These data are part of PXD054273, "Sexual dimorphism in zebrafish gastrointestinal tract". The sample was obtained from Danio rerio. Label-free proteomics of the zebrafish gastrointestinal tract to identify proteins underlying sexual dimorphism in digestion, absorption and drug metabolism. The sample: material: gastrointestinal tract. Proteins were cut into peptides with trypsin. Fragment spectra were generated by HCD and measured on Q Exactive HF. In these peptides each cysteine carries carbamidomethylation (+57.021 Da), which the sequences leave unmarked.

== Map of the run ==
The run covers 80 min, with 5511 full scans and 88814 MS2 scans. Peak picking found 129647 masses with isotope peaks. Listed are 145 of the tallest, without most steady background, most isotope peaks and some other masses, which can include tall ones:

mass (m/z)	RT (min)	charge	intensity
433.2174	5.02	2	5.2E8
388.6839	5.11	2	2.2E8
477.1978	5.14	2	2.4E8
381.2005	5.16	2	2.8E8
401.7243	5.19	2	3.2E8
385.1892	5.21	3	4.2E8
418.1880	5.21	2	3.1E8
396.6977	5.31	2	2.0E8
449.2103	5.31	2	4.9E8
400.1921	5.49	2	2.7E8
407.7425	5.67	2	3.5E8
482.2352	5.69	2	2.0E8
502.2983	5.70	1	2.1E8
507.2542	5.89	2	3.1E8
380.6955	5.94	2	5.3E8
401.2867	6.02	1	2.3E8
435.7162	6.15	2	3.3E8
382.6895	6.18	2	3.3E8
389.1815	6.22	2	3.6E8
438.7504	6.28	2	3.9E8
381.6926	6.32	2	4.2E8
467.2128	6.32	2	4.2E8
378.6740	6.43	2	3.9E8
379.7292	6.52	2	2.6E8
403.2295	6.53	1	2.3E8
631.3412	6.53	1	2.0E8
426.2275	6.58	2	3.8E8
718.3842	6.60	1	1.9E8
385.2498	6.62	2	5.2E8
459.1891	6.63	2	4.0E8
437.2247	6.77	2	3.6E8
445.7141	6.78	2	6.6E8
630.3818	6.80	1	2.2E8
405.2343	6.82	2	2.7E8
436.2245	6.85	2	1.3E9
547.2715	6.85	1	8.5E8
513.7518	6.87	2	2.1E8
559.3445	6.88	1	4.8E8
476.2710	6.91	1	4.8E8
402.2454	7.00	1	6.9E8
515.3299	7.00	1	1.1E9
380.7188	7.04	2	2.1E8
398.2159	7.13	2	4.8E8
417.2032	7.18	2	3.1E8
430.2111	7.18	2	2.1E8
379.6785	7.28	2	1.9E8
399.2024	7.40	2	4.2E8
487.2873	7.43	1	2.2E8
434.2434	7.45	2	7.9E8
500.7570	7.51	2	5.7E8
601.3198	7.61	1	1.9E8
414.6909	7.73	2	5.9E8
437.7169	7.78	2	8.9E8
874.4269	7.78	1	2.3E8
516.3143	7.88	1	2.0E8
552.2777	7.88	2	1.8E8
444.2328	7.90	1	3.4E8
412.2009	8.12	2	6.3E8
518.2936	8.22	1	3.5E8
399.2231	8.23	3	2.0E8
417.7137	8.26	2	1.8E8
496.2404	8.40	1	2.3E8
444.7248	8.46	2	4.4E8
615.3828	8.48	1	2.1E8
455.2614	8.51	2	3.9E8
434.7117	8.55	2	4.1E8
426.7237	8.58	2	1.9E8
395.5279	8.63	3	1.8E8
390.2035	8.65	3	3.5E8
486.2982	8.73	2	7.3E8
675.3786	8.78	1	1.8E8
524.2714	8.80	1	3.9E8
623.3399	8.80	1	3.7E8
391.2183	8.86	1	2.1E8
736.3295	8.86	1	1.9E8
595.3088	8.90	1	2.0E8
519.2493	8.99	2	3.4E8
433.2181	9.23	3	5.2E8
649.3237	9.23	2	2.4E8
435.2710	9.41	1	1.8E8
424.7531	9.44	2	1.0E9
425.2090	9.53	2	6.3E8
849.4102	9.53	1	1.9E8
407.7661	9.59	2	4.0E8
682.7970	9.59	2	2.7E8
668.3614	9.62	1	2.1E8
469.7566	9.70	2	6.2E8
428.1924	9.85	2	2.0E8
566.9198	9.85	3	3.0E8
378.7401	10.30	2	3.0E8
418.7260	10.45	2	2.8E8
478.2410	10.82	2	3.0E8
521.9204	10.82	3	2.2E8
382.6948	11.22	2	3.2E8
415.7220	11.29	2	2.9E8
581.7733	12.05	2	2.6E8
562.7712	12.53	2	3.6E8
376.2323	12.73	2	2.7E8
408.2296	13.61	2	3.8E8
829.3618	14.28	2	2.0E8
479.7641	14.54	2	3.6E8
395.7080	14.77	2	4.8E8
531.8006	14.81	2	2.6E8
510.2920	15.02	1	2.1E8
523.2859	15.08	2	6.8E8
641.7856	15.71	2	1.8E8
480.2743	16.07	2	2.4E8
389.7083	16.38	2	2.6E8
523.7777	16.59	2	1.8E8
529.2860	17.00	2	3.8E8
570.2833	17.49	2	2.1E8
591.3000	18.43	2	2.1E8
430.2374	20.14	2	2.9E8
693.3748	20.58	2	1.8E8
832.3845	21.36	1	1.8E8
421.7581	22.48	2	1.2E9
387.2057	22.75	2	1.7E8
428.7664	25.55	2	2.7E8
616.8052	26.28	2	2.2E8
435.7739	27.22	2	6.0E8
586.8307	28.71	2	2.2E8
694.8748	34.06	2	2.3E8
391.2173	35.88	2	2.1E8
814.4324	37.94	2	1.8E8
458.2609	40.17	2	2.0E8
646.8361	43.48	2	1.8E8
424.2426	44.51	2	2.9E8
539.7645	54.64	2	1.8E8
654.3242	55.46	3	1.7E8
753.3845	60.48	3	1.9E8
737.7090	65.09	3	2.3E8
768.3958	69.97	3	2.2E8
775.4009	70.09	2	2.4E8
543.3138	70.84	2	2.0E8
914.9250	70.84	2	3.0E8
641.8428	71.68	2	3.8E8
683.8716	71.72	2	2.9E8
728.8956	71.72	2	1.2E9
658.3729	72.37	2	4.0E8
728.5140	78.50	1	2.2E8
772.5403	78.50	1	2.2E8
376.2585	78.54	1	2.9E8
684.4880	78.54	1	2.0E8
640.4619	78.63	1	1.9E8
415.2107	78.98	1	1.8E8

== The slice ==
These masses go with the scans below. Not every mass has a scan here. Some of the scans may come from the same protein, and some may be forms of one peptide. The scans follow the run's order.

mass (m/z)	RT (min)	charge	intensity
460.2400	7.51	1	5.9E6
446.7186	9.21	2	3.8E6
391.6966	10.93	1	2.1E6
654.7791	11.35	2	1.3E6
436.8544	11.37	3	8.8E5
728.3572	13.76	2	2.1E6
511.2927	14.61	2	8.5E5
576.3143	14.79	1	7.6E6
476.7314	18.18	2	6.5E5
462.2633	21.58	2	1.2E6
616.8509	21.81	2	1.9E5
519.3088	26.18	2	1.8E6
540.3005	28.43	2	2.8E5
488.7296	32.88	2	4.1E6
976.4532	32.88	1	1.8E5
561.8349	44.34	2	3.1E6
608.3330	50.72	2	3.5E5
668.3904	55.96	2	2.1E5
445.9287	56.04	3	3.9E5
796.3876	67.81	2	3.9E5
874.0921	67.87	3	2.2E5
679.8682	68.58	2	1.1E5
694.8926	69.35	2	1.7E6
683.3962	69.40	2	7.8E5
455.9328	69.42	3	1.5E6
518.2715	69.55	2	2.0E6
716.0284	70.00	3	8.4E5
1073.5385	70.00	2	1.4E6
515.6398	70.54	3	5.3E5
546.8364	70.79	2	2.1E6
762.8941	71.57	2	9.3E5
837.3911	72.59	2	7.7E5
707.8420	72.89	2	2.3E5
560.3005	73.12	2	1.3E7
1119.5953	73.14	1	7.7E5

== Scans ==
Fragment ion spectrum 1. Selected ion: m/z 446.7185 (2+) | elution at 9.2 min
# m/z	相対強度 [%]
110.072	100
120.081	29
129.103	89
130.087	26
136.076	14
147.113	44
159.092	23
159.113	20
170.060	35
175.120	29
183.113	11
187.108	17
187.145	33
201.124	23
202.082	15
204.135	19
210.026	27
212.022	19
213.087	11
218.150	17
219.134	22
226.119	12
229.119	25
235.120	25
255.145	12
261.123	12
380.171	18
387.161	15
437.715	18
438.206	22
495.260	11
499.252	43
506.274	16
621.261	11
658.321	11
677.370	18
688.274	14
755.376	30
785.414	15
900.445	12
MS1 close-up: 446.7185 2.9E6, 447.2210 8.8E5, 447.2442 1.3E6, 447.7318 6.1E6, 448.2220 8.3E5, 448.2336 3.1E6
What it could be:
1. HPYFSNK - high
Marked peaks: 147.113: y(1), 495.260: y(4), 658.321: y(5), 755.376: y(6), 235.120: b(2), 129.103: y(1)-H2O, 130.087: y(1)-NH3, 380.171: b(3)-H2O, 437.715: parent-H2O²⁺, 438.206: parent-NH3²⁺, 110.072: imm. H, 120.081: imm. F, 136.076: imm. Y

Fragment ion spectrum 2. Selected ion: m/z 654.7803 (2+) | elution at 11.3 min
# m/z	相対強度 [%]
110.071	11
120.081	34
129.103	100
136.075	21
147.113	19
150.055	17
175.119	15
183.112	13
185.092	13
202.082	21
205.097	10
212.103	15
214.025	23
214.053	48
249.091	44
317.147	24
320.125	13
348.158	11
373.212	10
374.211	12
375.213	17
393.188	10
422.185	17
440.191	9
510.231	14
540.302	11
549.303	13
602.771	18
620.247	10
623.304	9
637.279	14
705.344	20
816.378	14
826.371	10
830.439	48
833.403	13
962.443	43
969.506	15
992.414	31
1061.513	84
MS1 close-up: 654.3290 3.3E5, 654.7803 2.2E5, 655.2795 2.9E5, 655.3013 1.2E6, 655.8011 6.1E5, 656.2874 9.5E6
What it could be:
1. FGDYHKEDPNS - high
Marked peaks: 317.147: y(3), 826.371: y(7), 205.097: b(2), 320.125: b(3), 620.247: b(5), 992.414: b(8), 202.082: y(2)-H2O, 510.231: int. HKED, 110.071: imm. H, 120.081: imm. F, 136.075: imm. Y

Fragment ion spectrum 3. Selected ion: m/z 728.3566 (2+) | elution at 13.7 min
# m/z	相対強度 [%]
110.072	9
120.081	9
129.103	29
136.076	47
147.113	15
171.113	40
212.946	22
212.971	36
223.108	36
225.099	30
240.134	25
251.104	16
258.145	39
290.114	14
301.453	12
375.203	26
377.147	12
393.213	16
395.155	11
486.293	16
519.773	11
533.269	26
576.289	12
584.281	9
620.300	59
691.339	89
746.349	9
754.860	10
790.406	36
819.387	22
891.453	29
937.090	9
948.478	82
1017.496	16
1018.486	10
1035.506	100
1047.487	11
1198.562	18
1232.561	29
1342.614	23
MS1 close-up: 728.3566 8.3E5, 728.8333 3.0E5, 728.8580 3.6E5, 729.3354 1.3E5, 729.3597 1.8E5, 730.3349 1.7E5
What it could be:
1. IGSYSGTVASGTNNK - high
Marked peaks: 147.113: y(1), 375.203: y(3), 533.269: y(5), 620.300: y(6), 691.339: y(7), 790.406: y(8), 891.453: y(9), 948.478: y(10), 1035.506: y(11), 1198.562: y(12), 1342.614: y(14), 171.113: b(2), 258.145: b(3), 129.103: y(1)-H2O, 1017.496: y(11)-H2O, 1018.486: y(11)-NH3, 240.134: b(3)-H2O, 223.108: int. SY-CO, 251.104: int. SY, 395.155: int. GSYS, 136.076: imm. Y

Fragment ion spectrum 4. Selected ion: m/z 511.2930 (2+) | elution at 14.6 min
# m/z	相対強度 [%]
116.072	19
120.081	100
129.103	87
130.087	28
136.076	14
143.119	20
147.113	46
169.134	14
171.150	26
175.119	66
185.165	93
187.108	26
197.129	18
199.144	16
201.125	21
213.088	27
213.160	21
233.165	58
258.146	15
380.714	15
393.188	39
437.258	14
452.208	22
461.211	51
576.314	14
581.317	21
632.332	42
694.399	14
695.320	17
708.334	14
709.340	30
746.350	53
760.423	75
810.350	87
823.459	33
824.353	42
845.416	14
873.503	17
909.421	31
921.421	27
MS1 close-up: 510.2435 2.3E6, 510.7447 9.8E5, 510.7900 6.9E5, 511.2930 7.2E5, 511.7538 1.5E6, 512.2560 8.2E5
What it could be:
1. FLKNELEK as its M+1 isotope - fairly high
Marked peaks: 147.113: y(1), 760.423: y(6), 380.714: y(6)²⁺, 873.503: y(7), 437.258: y(7)²⁺, 129.103: y(1)-H2O, 130.087: y(1)-NH3, 258.146: y(2)-H2O, 233.165: a(2), 120.081: imm. F

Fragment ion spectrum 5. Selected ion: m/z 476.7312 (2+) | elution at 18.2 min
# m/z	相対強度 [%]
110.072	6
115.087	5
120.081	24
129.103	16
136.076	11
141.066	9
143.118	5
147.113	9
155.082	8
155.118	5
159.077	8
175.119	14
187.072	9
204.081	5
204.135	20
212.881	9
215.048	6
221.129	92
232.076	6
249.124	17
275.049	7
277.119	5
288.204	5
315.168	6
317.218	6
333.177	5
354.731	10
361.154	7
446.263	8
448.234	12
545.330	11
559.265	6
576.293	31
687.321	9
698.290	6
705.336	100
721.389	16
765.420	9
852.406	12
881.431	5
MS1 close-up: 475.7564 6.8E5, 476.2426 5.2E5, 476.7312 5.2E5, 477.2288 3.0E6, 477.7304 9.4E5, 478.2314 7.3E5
What it could be:
1. ACEQFLGK - fairly high
Marked peaks: 147.113: y(1), 204.135: y(2), 317.218: y(3), 721.389: y(6), 232.076: b(2), 129.103: y(1)-H2O, 204.081: a(2), 120.081: imm. F

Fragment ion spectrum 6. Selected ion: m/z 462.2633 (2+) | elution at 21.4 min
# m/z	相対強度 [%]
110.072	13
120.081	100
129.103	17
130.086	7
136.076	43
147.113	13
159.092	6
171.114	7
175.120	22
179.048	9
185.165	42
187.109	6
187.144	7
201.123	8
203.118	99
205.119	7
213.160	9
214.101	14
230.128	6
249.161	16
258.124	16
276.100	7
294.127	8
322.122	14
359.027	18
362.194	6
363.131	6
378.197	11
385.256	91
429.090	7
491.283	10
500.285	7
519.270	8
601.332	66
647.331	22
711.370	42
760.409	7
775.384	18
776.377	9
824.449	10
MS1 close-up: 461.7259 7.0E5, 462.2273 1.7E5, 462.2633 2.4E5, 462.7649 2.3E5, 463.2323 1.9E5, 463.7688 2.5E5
What it could be:
1. VLGYISSGK - high
Marked peaks: 147.113: y(1), 378.197: y(4), 491.283: y(5), 711.370: y(7), 824.449: y(8), 213.160: b(2), 129.103: y(1)-H2O, 130.086: y(1)-NH3, 187.109: y(2)-NH3, 185.165: a(2), 136.076: imm. Y

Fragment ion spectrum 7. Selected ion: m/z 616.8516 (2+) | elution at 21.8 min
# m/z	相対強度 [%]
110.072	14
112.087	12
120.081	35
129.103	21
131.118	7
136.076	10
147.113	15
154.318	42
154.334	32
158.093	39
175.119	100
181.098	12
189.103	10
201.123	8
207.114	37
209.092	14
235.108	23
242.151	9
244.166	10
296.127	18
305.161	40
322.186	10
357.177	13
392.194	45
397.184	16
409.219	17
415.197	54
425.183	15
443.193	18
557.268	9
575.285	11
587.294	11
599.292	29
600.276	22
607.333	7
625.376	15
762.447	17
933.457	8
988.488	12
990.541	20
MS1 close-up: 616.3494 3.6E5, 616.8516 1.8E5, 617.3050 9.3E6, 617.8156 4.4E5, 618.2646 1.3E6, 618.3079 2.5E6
What it could be:
1. IQDLHTVLHR as its M+1 isotope - high
Marked peaks: 175.119: y(1), 625.376: y(5), 762.447: y(6), 990.541: y(8), 242.151: b(2), 357.177: b(3), 158.093: y(1)-NH3, 607.333: parent-H2O²⁺, 110.072: imm. H, 112.087: imm. R-NH3

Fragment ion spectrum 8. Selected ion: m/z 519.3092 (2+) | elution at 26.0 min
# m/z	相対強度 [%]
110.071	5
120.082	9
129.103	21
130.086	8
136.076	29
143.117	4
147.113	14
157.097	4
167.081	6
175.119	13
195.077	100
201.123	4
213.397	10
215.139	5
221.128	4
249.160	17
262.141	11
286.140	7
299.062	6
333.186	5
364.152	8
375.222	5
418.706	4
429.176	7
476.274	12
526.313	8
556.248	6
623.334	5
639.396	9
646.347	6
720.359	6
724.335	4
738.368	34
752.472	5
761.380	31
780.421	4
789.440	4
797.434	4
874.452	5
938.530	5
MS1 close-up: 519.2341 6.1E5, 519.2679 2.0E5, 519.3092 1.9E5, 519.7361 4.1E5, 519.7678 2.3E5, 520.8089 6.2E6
What it could be:
1. VGEIITHIR - high
Marked peaks: 175.119: y(1), 526.313: y(4), 639.396: y(5), 752.472: y(6), 938.530: y(8), 157.097: b(2), 286.140: b(3), 129.103: a(2), 110.071: imm. H

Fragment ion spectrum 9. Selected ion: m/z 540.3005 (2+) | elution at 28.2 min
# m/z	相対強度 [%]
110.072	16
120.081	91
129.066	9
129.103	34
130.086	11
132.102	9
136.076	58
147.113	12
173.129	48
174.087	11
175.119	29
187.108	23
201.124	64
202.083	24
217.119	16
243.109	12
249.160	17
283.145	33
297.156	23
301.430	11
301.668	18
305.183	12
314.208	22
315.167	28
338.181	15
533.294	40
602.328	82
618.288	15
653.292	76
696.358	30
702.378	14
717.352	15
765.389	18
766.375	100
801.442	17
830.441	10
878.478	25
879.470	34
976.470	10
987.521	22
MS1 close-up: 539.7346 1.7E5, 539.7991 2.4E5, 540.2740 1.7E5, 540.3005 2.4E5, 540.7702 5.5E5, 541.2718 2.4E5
What it could be:
1. TVLLEWYR - low
Marked peaks: 175.119: y(1), 338.181: y(2), 653.292: y(4), 766.375: y(5), 879.470: y(6), 201.124: b(2), 314.208: b(3), 173.129: a(2), 136.076: imm. Y

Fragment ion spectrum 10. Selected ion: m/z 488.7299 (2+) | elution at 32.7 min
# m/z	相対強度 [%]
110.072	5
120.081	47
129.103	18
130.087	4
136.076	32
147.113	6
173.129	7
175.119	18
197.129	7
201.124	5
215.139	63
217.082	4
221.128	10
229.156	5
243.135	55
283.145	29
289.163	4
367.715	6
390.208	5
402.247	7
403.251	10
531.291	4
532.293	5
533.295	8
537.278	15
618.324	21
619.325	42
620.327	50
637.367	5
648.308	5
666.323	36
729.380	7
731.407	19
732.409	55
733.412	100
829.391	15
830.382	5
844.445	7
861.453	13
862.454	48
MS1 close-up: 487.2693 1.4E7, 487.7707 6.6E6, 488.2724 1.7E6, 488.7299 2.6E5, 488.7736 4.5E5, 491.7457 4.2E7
What it could be:
1. FYEFSQR - high
Marked peaks: 175.119: y(1), 390.208: y(3), 537.278: y(4), 666.323: y(5), 829.391: y(6), 648.308: y(5)-H2O, 283.145: a(2), 120.081: imm. F, 136.076: imm. Y
Another precursor seems to contribute: IEISELNR (2+), giving 243.135: b(2), 289.163: y(2), 402.247: y(3), 531.291: y(4), 618.324: y(5), 731.407: y(6)

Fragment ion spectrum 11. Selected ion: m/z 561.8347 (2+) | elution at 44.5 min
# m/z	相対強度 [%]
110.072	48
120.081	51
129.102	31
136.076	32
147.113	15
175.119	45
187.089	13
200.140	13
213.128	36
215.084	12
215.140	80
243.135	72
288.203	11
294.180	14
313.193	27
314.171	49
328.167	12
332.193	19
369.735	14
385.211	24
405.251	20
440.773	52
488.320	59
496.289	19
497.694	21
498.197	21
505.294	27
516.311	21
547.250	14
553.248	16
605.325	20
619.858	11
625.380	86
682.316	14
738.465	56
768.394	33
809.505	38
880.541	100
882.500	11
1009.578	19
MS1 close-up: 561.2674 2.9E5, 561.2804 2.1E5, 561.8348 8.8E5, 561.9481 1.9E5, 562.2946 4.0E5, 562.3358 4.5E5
What it could be:
1. LEAALHSLLR - high
Marked peaks: 175.119: y(1), 288.203: y(2), 488.320: y(4), 625.380: y(5), 313.193: y(5)²⁺, 738.465: y(6), 369.735: y(6)²⁺, 809.505: y(7), 405.251: y(7)²⁺, 880.541: y(8), 440.773: y(8)²⁺, 1009.578: y(9), 505.294: y(9)²⁺, 243.135: b(2), 314.171: b(3), 385.211: b(4), 496.289: y(9)-H2O²⁺, 215.140: a(2), 110.072: imm. H

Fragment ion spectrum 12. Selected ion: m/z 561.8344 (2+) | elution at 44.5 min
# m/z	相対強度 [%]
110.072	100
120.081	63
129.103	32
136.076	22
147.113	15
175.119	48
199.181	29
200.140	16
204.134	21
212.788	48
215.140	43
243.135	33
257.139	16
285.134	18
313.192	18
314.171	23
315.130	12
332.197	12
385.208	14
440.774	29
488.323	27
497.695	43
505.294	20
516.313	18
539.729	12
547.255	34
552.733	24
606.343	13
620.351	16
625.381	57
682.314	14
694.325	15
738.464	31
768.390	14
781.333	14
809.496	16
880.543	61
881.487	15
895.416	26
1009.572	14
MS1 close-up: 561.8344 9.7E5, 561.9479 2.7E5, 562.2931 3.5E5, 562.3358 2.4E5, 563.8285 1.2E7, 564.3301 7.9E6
Same precursor as scan 11 and at about the same time. Shared peaks include that scan's y(5), y(5)²⁺, y(6), y(7), y(8), y(8)²⁺, y(9) and y(9)²⁺.
What it could be:
1. LEAALHSLLR - high
Marked peaks: 175.119: y(1), 488.323: y(4), 625.381: y(5), 313.192: y(5)²⁺, 738.464: y(6), 809.496: y(7), 880.543: y(8), 440.774: y(8)²⁺, 1009.572: y(9), 505.294: y(9)²⁺, 243.135: b(2), 314.171: b(3), 385.208: b(4), 215.140: a(2), 110.072: imm. H

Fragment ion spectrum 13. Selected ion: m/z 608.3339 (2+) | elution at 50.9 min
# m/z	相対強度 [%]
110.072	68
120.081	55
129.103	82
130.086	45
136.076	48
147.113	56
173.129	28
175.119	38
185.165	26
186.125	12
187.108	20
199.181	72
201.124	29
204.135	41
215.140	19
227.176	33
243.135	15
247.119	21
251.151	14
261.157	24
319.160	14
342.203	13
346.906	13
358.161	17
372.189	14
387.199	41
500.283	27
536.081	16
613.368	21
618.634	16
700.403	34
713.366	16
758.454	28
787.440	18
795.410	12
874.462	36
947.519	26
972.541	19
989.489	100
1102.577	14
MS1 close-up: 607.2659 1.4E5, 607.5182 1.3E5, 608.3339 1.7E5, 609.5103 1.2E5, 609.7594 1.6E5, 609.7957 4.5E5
What it could be:
1. LLDSSSILPDR - high
Marked peaks: 175.119: y(1), 387.199: y(3), 500.283: y(4), 613.368: y(5), 700.403: y(6), 787.440: y(7), 874.462: y(8), 989.489: y(9), 1102.577: y(10), 227.176: b(2), 342.203: b(3), 199.181: a(2)

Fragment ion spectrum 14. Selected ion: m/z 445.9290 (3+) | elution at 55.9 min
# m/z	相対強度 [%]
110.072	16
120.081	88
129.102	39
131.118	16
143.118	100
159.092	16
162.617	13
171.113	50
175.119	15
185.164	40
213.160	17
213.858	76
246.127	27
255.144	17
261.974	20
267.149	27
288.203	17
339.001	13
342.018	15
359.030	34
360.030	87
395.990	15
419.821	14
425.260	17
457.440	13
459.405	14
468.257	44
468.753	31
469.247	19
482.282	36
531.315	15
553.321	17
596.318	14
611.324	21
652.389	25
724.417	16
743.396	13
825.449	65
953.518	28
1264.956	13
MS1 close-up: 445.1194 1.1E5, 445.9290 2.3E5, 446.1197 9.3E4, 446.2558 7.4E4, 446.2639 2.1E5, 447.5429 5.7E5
What it could be:
1. AVVLQTLEGHLR - high
Marked peaks: 175.119: y(1), 288.203: y(2), 425.260: y(3), 482.282: y(4), 611.324: y(5), 724.417: y(6), 825.449: y(7), 953.518: y(8), 171.113: b(2), 468.257: y(8)-H2O²⁺, 468.753: y(8)-NH3²⁺, 143.118: a(2), 110.072: imm. H

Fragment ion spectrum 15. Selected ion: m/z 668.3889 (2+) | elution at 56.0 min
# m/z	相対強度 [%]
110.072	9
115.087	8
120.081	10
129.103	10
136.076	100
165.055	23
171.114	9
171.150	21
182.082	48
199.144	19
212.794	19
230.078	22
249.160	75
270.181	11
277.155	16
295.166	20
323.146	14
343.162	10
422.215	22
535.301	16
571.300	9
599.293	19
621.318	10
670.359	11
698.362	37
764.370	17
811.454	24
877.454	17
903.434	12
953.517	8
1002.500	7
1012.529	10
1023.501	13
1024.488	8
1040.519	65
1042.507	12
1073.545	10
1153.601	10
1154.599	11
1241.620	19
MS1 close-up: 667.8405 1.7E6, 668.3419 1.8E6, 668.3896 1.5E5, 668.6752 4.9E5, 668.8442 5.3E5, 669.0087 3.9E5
What it could be:
1. AVVLQTLEGHLR - fairly high
Marked peaks: 953.517: y(8), 171.114: b(2), 270.181: b(3), 110.072: imm. H

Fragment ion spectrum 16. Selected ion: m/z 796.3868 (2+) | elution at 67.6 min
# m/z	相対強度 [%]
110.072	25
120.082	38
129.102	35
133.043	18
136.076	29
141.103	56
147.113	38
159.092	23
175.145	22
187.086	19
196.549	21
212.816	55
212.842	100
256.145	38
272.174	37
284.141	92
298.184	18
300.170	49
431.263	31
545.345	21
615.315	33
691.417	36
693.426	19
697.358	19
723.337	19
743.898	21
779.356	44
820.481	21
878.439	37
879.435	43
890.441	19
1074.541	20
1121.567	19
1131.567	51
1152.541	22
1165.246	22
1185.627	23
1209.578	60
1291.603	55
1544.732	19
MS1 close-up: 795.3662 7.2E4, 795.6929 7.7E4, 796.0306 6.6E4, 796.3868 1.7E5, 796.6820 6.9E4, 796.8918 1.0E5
What it could be:
1. IWCGSSSVVTGYFK as its M+1 isotope - fairly high
Marked peaks: 147.113: y(1), 615.315: y(5), 1074.541: y(10), 1131.567: y(11), 1291.603: y(12), 300.170: b(2), 129.102: y(1)-H2O, 697.358: y(6)-NH3, 272.174: a(2), 120.082: imm. F, 133.043: imm. C(cam), 136.076: imm. Y, 159.092: imm. W

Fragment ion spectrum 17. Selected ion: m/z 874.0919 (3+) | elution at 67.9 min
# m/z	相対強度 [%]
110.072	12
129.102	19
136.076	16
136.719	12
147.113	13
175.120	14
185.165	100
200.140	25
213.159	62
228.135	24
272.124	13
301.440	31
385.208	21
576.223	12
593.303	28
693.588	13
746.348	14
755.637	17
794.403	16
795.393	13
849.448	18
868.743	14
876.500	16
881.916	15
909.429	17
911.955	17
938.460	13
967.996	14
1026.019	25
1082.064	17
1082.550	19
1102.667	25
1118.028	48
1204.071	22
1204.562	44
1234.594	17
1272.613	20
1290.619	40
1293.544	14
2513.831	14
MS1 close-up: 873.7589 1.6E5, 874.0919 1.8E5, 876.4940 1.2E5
What it could be:
1. IVGDPFDLNTEQGPQVDEDQFKK as its M+1 isotope - fairly high
Marked peaks: 147.113: y(1), 794.403: y(6), 909.429: y(7), 1290.619: y(11), 881.916: y(15)²⁺, 938.460: y(16)²⁺, 1118.028: y(19)²⁺, 213.159: b(2), 385.208: b(4), 129.102: y(1)-H2O, 1272.613: y(11)-H2O, 185.165: a(2), 200.140: int. LN-CO, 228.135: int. LN, 272.124: int. VGD

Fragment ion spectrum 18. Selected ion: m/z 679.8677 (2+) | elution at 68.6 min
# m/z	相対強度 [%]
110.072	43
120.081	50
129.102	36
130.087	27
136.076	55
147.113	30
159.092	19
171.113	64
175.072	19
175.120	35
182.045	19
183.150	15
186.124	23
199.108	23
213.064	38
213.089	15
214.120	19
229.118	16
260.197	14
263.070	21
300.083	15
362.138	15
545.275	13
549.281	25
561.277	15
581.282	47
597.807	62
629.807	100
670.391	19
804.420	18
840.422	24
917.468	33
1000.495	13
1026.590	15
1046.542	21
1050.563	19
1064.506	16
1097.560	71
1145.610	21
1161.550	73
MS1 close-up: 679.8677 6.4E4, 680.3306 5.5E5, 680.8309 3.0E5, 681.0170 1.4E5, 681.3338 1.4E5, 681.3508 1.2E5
What it could be:
1. NVVLEVLDSSQR - low
2. GRVDAEDGISVLK - very low
More than one peptide fits the precursor and some of the fragments.
Marked peaks under the best match: 175.120: y(1), 804.420: y(7), 1046.542: y(9), 1145.610: y(10), 214.120: b(2), 186.124: a(2)

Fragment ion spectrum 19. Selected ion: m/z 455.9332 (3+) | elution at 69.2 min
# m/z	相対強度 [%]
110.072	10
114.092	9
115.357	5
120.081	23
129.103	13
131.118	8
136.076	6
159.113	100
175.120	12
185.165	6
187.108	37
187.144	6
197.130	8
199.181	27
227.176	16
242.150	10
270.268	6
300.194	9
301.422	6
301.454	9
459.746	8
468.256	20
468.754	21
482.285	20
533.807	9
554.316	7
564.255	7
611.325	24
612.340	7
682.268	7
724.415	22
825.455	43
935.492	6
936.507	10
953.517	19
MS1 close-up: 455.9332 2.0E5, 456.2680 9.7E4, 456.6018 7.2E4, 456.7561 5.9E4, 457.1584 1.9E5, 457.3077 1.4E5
What it could be:
1. SVILQTLEGHLR - high
Marked peaks: 175.120: y(1), 482.285: y(4), 611.325: y(5), 724.415: y(6), 825.455: y(7), 953.517: y(8), 533.807: y(9)²⁺, 187.108: b(2), 300.194: b(3), 936.507: y(8)-NH3, 468.256: y(8)-H2O²⁺, 468.754: y(8)-NH3²⁺, 159.113: a(2), 199.181: int. IL-CO, 227.176: int. IL, 242.150: int. LQ, 110.072: imm. H

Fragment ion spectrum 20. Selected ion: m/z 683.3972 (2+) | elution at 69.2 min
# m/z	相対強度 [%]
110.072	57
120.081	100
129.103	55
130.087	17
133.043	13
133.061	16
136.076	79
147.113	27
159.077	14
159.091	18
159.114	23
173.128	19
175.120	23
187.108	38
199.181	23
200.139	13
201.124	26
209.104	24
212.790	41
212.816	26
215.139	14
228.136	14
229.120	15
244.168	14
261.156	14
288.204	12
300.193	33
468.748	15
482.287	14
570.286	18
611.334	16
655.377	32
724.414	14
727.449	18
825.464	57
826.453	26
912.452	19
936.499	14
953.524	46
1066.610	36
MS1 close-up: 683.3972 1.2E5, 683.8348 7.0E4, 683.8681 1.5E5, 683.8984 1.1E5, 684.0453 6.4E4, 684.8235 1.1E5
The same neutral mass as scan 19, at another charge and at about the same time. The peaks in common include scan 19's b(2), b(3), y(1), y(4), y(5), y(6), y(7) and y(8).
What it could be:
1. SVILQTLEGHLR - high
Marked peaks: 175.120: y(1), 288.204: y(2), 482.287: y(4), 611.334: y(5), 724.414: y(6), 825.464: y(7), 953.524: y(8), 1066.610: y(9), 187.108: b(2), 300.193: b(3), 936.499: y(8)-NH3, 468.748: y(8)-NH3²⁺, 159.114: a(2), 110.072: imm. H

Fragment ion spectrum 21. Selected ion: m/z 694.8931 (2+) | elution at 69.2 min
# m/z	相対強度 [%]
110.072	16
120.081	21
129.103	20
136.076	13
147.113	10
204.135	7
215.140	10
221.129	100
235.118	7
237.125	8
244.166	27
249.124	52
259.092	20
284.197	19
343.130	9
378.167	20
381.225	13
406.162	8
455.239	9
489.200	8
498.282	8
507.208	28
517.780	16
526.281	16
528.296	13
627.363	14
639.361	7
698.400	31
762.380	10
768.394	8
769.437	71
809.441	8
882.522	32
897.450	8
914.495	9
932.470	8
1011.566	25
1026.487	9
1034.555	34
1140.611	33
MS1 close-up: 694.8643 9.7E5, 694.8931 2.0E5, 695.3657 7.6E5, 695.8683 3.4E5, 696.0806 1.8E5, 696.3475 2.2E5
What it could be:
1. LGLAPQITDLYGK - fairly high
Marked peaks: 147.113: y(1), 204.135: y(2), 809.441: y(7), 1034.555: y(9), 517.780: y(9)²⁺, 284.197: b(3), 129.103: y(1)-H2O, 136.076: imm. Y

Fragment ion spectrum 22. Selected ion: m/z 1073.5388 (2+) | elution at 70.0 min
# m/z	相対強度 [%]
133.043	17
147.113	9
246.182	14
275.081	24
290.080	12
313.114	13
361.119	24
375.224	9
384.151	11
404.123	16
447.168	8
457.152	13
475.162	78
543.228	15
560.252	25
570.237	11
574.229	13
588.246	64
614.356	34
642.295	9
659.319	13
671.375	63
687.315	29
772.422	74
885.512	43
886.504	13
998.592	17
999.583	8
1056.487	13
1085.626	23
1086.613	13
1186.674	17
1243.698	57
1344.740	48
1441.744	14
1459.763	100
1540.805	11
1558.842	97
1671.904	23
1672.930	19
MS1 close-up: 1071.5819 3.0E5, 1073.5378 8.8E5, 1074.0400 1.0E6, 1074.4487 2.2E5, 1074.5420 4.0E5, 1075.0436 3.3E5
What it could be:
1. GGCEAIVDTGTSLITGPAAEVK - high
Marked peaks: 147.113: y(1), 246.182: y(2), 375.224: y(3), 614.356: y(6), 671.375: y(7), 772.422: y(8), 885.512: y(9), 998.592: y(10), 1085.626: y(11), 1186.674: y(12), 1243.698: y(13), 1344.740: y(14), 1459.763: y(15), 1558.842: y(16), 1671.904: y(17), 275.081: b(3), 404.123: b(4), 475.162: b(5), 588.246: b(6), 687.315: b(7), 1441.744: y(15)-H2O, 457.152: b(5)-H2O, 570.237: b(6)-H2O, 447.168: a(5), 560.252: a(6), 659.319: a(7), 290.080: int. CE, 361.119: int. CEA, 133.043: imm. C(cam)

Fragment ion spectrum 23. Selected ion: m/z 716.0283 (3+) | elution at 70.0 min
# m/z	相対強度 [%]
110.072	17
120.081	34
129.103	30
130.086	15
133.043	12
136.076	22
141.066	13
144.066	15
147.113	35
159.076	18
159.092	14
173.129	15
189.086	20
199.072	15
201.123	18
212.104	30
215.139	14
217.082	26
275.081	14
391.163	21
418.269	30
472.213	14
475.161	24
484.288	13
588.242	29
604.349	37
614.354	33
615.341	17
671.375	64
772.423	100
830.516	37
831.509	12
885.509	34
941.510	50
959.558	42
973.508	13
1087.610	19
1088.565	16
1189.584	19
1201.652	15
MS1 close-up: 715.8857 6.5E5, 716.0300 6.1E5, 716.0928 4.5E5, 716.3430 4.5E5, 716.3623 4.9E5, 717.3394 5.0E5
The same neutral mass as scan 22, at another charge and at about the same time. Recurring here: scan 22's b(3), b(5), b(6), y(1), y(6), y(7), y(8) and y(9).
What it could be:
1. GGCEAIVDTGTSLITGPAAEVK - fairly high
Marked peaks: 147.113: y(1), 614.354: y(6), 671.375: y(7), 772.423: y(8), 885.509: y(9), 275.081: b(3), 475.161: b(5), 588.242: b(6), 129.103: y(1)-H2O, 130.086: y(1)-NH3, 133.043: imm. C(cam)

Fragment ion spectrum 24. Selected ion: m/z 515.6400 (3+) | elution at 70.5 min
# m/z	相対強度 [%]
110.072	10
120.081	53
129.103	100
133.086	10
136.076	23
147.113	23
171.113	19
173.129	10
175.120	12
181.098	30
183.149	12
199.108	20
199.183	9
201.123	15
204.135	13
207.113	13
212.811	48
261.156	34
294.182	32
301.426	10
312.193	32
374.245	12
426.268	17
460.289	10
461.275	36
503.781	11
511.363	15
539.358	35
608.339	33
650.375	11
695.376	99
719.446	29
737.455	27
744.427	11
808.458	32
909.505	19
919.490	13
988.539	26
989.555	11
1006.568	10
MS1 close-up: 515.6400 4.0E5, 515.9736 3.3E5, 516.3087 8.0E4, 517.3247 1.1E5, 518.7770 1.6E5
What it could be:
1. KVPTLPTISFSLGGK - high
Marked peaks: 147.113: y(1), 204.135: y(2), 261.156: y(3), 374.245: y(4), 461.275: y(5), 608.339: y(6), 695.376: y(7), 808.458: y(8), 909.505: y(9), 1006.568: y(10), 503.781: y(10)²⁺, 426.268: b(4), 539.358: b(5), 737.455: b(7), 129.103: y(1)-H2O, 988.539: y(10)-H2O, 650.375: y(13)-H2O²⁺, 719.446: b(7)-H2O, 460.289: b(9)-H2O²⁺, 511.363: a(5), 171.113: int. LG, 173.129: int. IS-CO, 181.098: int. PT-H2O, 199.108: int. PT, 201.123: int. IS, 294.182: int. PTL-H2O, 312.193: int. PTL, 120.081: imm. F

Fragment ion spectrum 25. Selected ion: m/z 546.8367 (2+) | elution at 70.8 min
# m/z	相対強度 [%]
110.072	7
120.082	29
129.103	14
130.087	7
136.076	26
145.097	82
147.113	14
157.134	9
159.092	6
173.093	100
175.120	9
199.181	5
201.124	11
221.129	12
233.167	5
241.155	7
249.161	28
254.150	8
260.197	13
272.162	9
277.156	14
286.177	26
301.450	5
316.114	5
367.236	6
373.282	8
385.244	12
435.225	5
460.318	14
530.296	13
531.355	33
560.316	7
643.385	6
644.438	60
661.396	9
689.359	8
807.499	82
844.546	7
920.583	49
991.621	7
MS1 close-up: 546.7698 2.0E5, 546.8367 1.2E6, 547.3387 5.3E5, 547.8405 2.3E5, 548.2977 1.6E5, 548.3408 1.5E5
What it could be:
1. TALYIASLIK - high
Marked peaks: 147.113: y(1), 260.197: y(2), 373.282: y(3), 460.318: y(4), 531.355: y(5), 644.438: y(6), 807.499: y(7), 920.583: y(8), 991.621: y(9), 173.093: b(2), 286.177: b(3), 129.103: y(1)-H2O, 130.087: y(1)-NH3, 145.097: a(2), 201.124: int. SL, 249.161: int. LY-CO, 254.150: int. IAS-H2O, 272.162: int. IAS, 277.156: int. LY, 385.244: int. IASL, 435.225: int. YIAS, 136.076: imm. Y

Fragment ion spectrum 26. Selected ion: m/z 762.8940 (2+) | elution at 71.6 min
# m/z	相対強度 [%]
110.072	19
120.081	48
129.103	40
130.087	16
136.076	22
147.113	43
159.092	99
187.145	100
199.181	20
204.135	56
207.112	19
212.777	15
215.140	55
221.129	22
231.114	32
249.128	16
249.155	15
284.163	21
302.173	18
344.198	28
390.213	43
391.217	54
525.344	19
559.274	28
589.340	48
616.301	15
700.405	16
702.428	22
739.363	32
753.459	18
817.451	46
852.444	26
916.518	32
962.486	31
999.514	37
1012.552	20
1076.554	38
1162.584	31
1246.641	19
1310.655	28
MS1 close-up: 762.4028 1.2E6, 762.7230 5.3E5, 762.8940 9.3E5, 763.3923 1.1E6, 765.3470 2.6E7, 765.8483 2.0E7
What it could be:
1. TLSFCVDLPM[+15.9949]VVK - fairly high
2. TLSFCVDLP[+15.9949]MVVK - very low
Same sequence; the site is what is uncertain.
Marked peaks under the best match: 147.113: y(1), 589.340: y(5), 702.428: y(6), 817.451: y(7), 916.518: y(8), 1076.554: y(9), 1310.655: y(11), 215.140: b(2), 302.173: b(3), 129.103: y(1)-H2O, 130.087: y(1)-NH3, 525.344: y(5)-CH4SO, 1012.552: y(9)-CH4SO, 284.163: b(3)-H2O, 187.145: a(2), 120.081: imm. F

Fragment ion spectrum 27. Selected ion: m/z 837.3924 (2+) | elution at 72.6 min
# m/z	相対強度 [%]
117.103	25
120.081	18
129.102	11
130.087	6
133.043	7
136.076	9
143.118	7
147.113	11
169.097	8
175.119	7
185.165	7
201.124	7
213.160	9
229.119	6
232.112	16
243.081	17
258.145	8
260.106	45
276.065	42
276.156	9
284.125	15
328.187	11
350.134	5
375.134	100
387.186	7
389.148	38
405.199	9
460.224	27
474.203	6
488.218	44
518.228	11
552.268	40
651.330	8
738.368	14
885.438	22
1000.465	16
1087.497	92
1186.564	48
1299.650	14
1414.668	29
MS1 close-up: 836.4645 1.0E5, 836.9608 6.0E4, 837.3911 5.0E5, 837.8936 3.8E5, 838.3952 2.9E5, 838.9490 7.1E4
What it could be:
1. VCDLVSDFSVFEEK - high
Marked peaks: 147.113: y(1), 276.156: y(2), 405.199: y(3), 552.268: y(4), 651.330: y(5), 738.368: y(6), 885.438: y(7), 1000.465: y(8), 1087.497: y(9), 1186.564: y(10), 1299.650: y(11), 1414.668: y(12), 260.106: b(2), 375.134: b(3), 488.218: b(4), 129.102: y(1)-H2O, 130.087: y(1)-NH3, 258.145: y(2)-H2O, 387.186: y(3)-H2O, 232.112: a(2), 460.224: a(4), 185.165: int. LV-CO, 201.124: int. DL-CO, 213.160: int. LV, 229.119: int. DL, 276.065: int. CD, 328.187: int. DLV, 350.134: int. SDF, 389.148: int. CDL, 120.081: imm. F, 133.043: imm. C(cam)

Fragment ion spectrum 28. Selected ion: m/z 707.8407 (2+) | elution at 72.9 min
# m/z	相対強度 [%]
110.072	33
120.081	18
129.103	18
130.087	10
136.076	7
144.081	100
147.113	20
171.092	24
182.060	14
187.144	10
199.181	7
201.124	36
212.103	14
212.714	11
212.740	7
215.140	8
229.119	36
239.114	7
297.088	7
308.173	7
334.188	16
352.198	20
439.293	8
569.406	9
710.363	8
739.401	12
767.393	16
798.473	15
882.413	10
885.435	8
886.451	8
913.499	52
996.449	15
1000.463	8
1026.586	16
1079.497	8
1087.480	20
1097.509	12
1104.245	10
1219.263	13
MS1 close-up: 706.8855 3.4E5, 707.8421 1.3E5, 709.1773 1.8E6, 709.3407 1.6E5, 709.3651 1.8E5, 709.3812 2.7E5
Against scan 27, the neutral mass is about 259.10 Da lighter. Shared peaks include that scan's y(1), y(7) and y(8). Shifted by that mass: scan 27's b(4) to 229.119 (b(2) here).
What it could be:
1. DLVSDFSVFEEK - fairly high
Marked peaks: 147.113: y(1), 885.435: y(7), 1000.463: y(8), 229.119: b(2), 129.103: y(1)-H2O, 130.087: y(1)-NH3, 201.124: a(2), 120.081: imm. F

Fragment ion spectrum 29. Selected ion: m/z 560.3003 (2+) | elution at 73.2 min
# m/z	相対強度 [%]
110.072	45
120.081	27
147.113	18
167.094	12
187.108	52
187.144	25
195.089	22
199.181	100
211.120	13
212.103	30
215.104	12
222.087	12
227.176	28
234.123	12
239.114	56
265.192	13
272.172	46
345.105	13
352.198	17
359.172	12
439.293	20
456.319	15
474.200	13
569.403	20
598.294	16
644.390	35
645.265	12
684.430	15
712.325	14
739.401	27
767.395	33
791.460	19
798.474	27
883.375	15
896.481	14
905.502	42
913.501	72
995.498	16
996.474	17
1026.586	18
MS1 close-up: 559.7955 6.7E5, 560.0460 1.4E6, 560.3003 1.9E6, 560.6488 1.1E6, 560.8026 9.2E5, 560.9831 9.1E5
What it could be:
1. DVNFGWLIR - fairly high
Marked peaks: 644.390: y(5), 791.460: y(6), 905.502: y(7), 215.104: b(2), 187.108: a(2), 120.081: imm. F

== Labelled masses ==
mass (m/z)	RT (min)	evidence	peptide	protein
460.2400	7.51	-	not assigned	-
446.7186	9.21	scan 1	HPYFSNK	mt-cyb
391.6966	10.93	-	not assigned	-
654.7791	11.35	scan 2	FGDYHKEDPNS	sec23a
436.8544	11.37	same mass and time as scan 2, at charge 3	FGDYHKEDPNS	sec23a
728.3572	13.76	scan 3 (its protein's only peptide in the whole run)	IGSYSGTVASGTNNK	si:ch211-240l19.7 (rests on one peptide)
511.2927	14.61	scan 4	FLKNELEK as its M+1 isotope	-
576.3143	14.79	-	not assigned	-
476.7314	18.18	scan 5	ACEQFLGK	flot2a
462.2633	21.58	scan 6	VLGYISSGK	aldh2.1
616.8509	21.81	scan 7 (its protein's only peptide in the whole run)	IQDLHTVLHR as its M+1 isotope	atp6v0a2b (rests on one peptide)
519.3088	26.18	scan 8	VGEIITHIR	ptpn6
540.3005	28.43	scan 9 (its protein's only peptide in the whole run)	TVLLEWYR (uncertain)	Uncharacterized protein (A0A8M3B297), if the peptide is right (rests on one peptide)
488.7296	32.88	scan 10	FYEFSQR	fam49bb
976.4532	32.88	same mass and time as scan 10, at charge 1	FYEFSQR	fam49bb
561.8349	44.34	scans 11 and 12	LEAALHSLLR	fam49bb
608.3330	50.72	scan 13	LLDSSSILPDR	sec23a
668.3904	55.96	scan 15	AVVLQTLEGHLR	a variant or close relative of flot2a
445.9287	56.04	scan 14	AVVLQTLEGHLR	a variant or close relative of flot2a
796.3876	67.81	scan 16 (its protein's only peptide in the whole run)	IWCGSSSVVTGYFK as its M+1 isotope	si:ch211-240l19.7 (rests on one peptide)
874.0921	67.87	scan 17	IVGDPFDLNTEQGPQVDEDQFKK as its M+1 isotope	aldh2.1
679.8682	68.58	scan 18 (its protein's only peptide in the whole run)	NVVLEVLDSSQR (uncertain)	vps54, if the peptide is right (rests on one peptide)
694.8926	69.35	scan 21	LGLAPQITDLYGK	iqgap1
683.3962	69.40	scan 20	SVILQTLEGHLR	flot2a
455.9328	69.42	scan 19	SVILQTLEGHLR	flot2a
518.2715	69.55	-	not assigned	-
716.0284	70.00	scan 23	GGCEAIVDTGTSLITGPAAEVK	ctsd
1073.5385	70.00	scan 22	GGCEAIVDTGTSLITGPAAEVK	ctsd
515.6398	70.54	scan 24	KVPTLPTISFSLGGK	ctsd
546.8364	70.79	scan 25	TALYIASLIK	aldh2.1
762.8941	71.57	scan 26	TLSFCVDLPM[+15.9949]VVK (site uncertain)	aldh2.1
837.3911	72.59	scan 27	VCDLVSDFSVFEEK	adssl
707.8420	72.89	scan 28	DLVSDFSVFEEK	adssl
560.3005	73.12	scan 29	DVNFGWLIR	mt-cyb
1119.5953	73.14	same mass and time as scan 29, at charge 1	DVNFGWLIR	mt-cyb

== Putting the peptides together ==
- Scans 1 and 29: 2 peptides of Cytochrome b (mt-cyb, Q9MIX8). These scans cover residues 72-80 and 221-227 of its 380 residues.
- Scans 2 and 13: 2 peptides of Protein transport protein Sec23A (sec23a, Q7SZE5). These scans cover residues 557-567 and 636-646 of its 765 residues.
- Scans 3 and 16: 2 peptides of Uncharacterized protein isoform X1 (si:ch211-240l19.7, A0AC58J8M0). These scans cover residues 66-79 and 116-130 of its 147 residues.
- Scans 5, 14, 15, 19 and 20: 3 peptides of Flotillin-2a (flot2a, Q98TZ8) or of its close relatives.
- Scans 6, 17, 25 and 26: 4 peptides of aldehyde dehydrogenase (NAD(+)) (aldh2.1, Q7SXU3). These scans cover residues 131-143, 216-225 and 346-377 of its 516 residues.
- Scans 10, 11 and 12: 2 peptides of Family with sequence similarity 49 member Bb (fam49bb, Q6NYL6). These scans cover residues 93-109 of its 325 residues.
- Scans 22, 23 and 24: 2 peptides of Cathepsin D (ctsd, Q8AWD9). These scans cover residues 274-295 and 317-331 of its 398 residues.
- Scans 27 and 28: 2 peptides of Adenylosuccinate synthetase (adssl, A0A8M1P7Y0). These scans cover residues 193-206 of its 468 residues.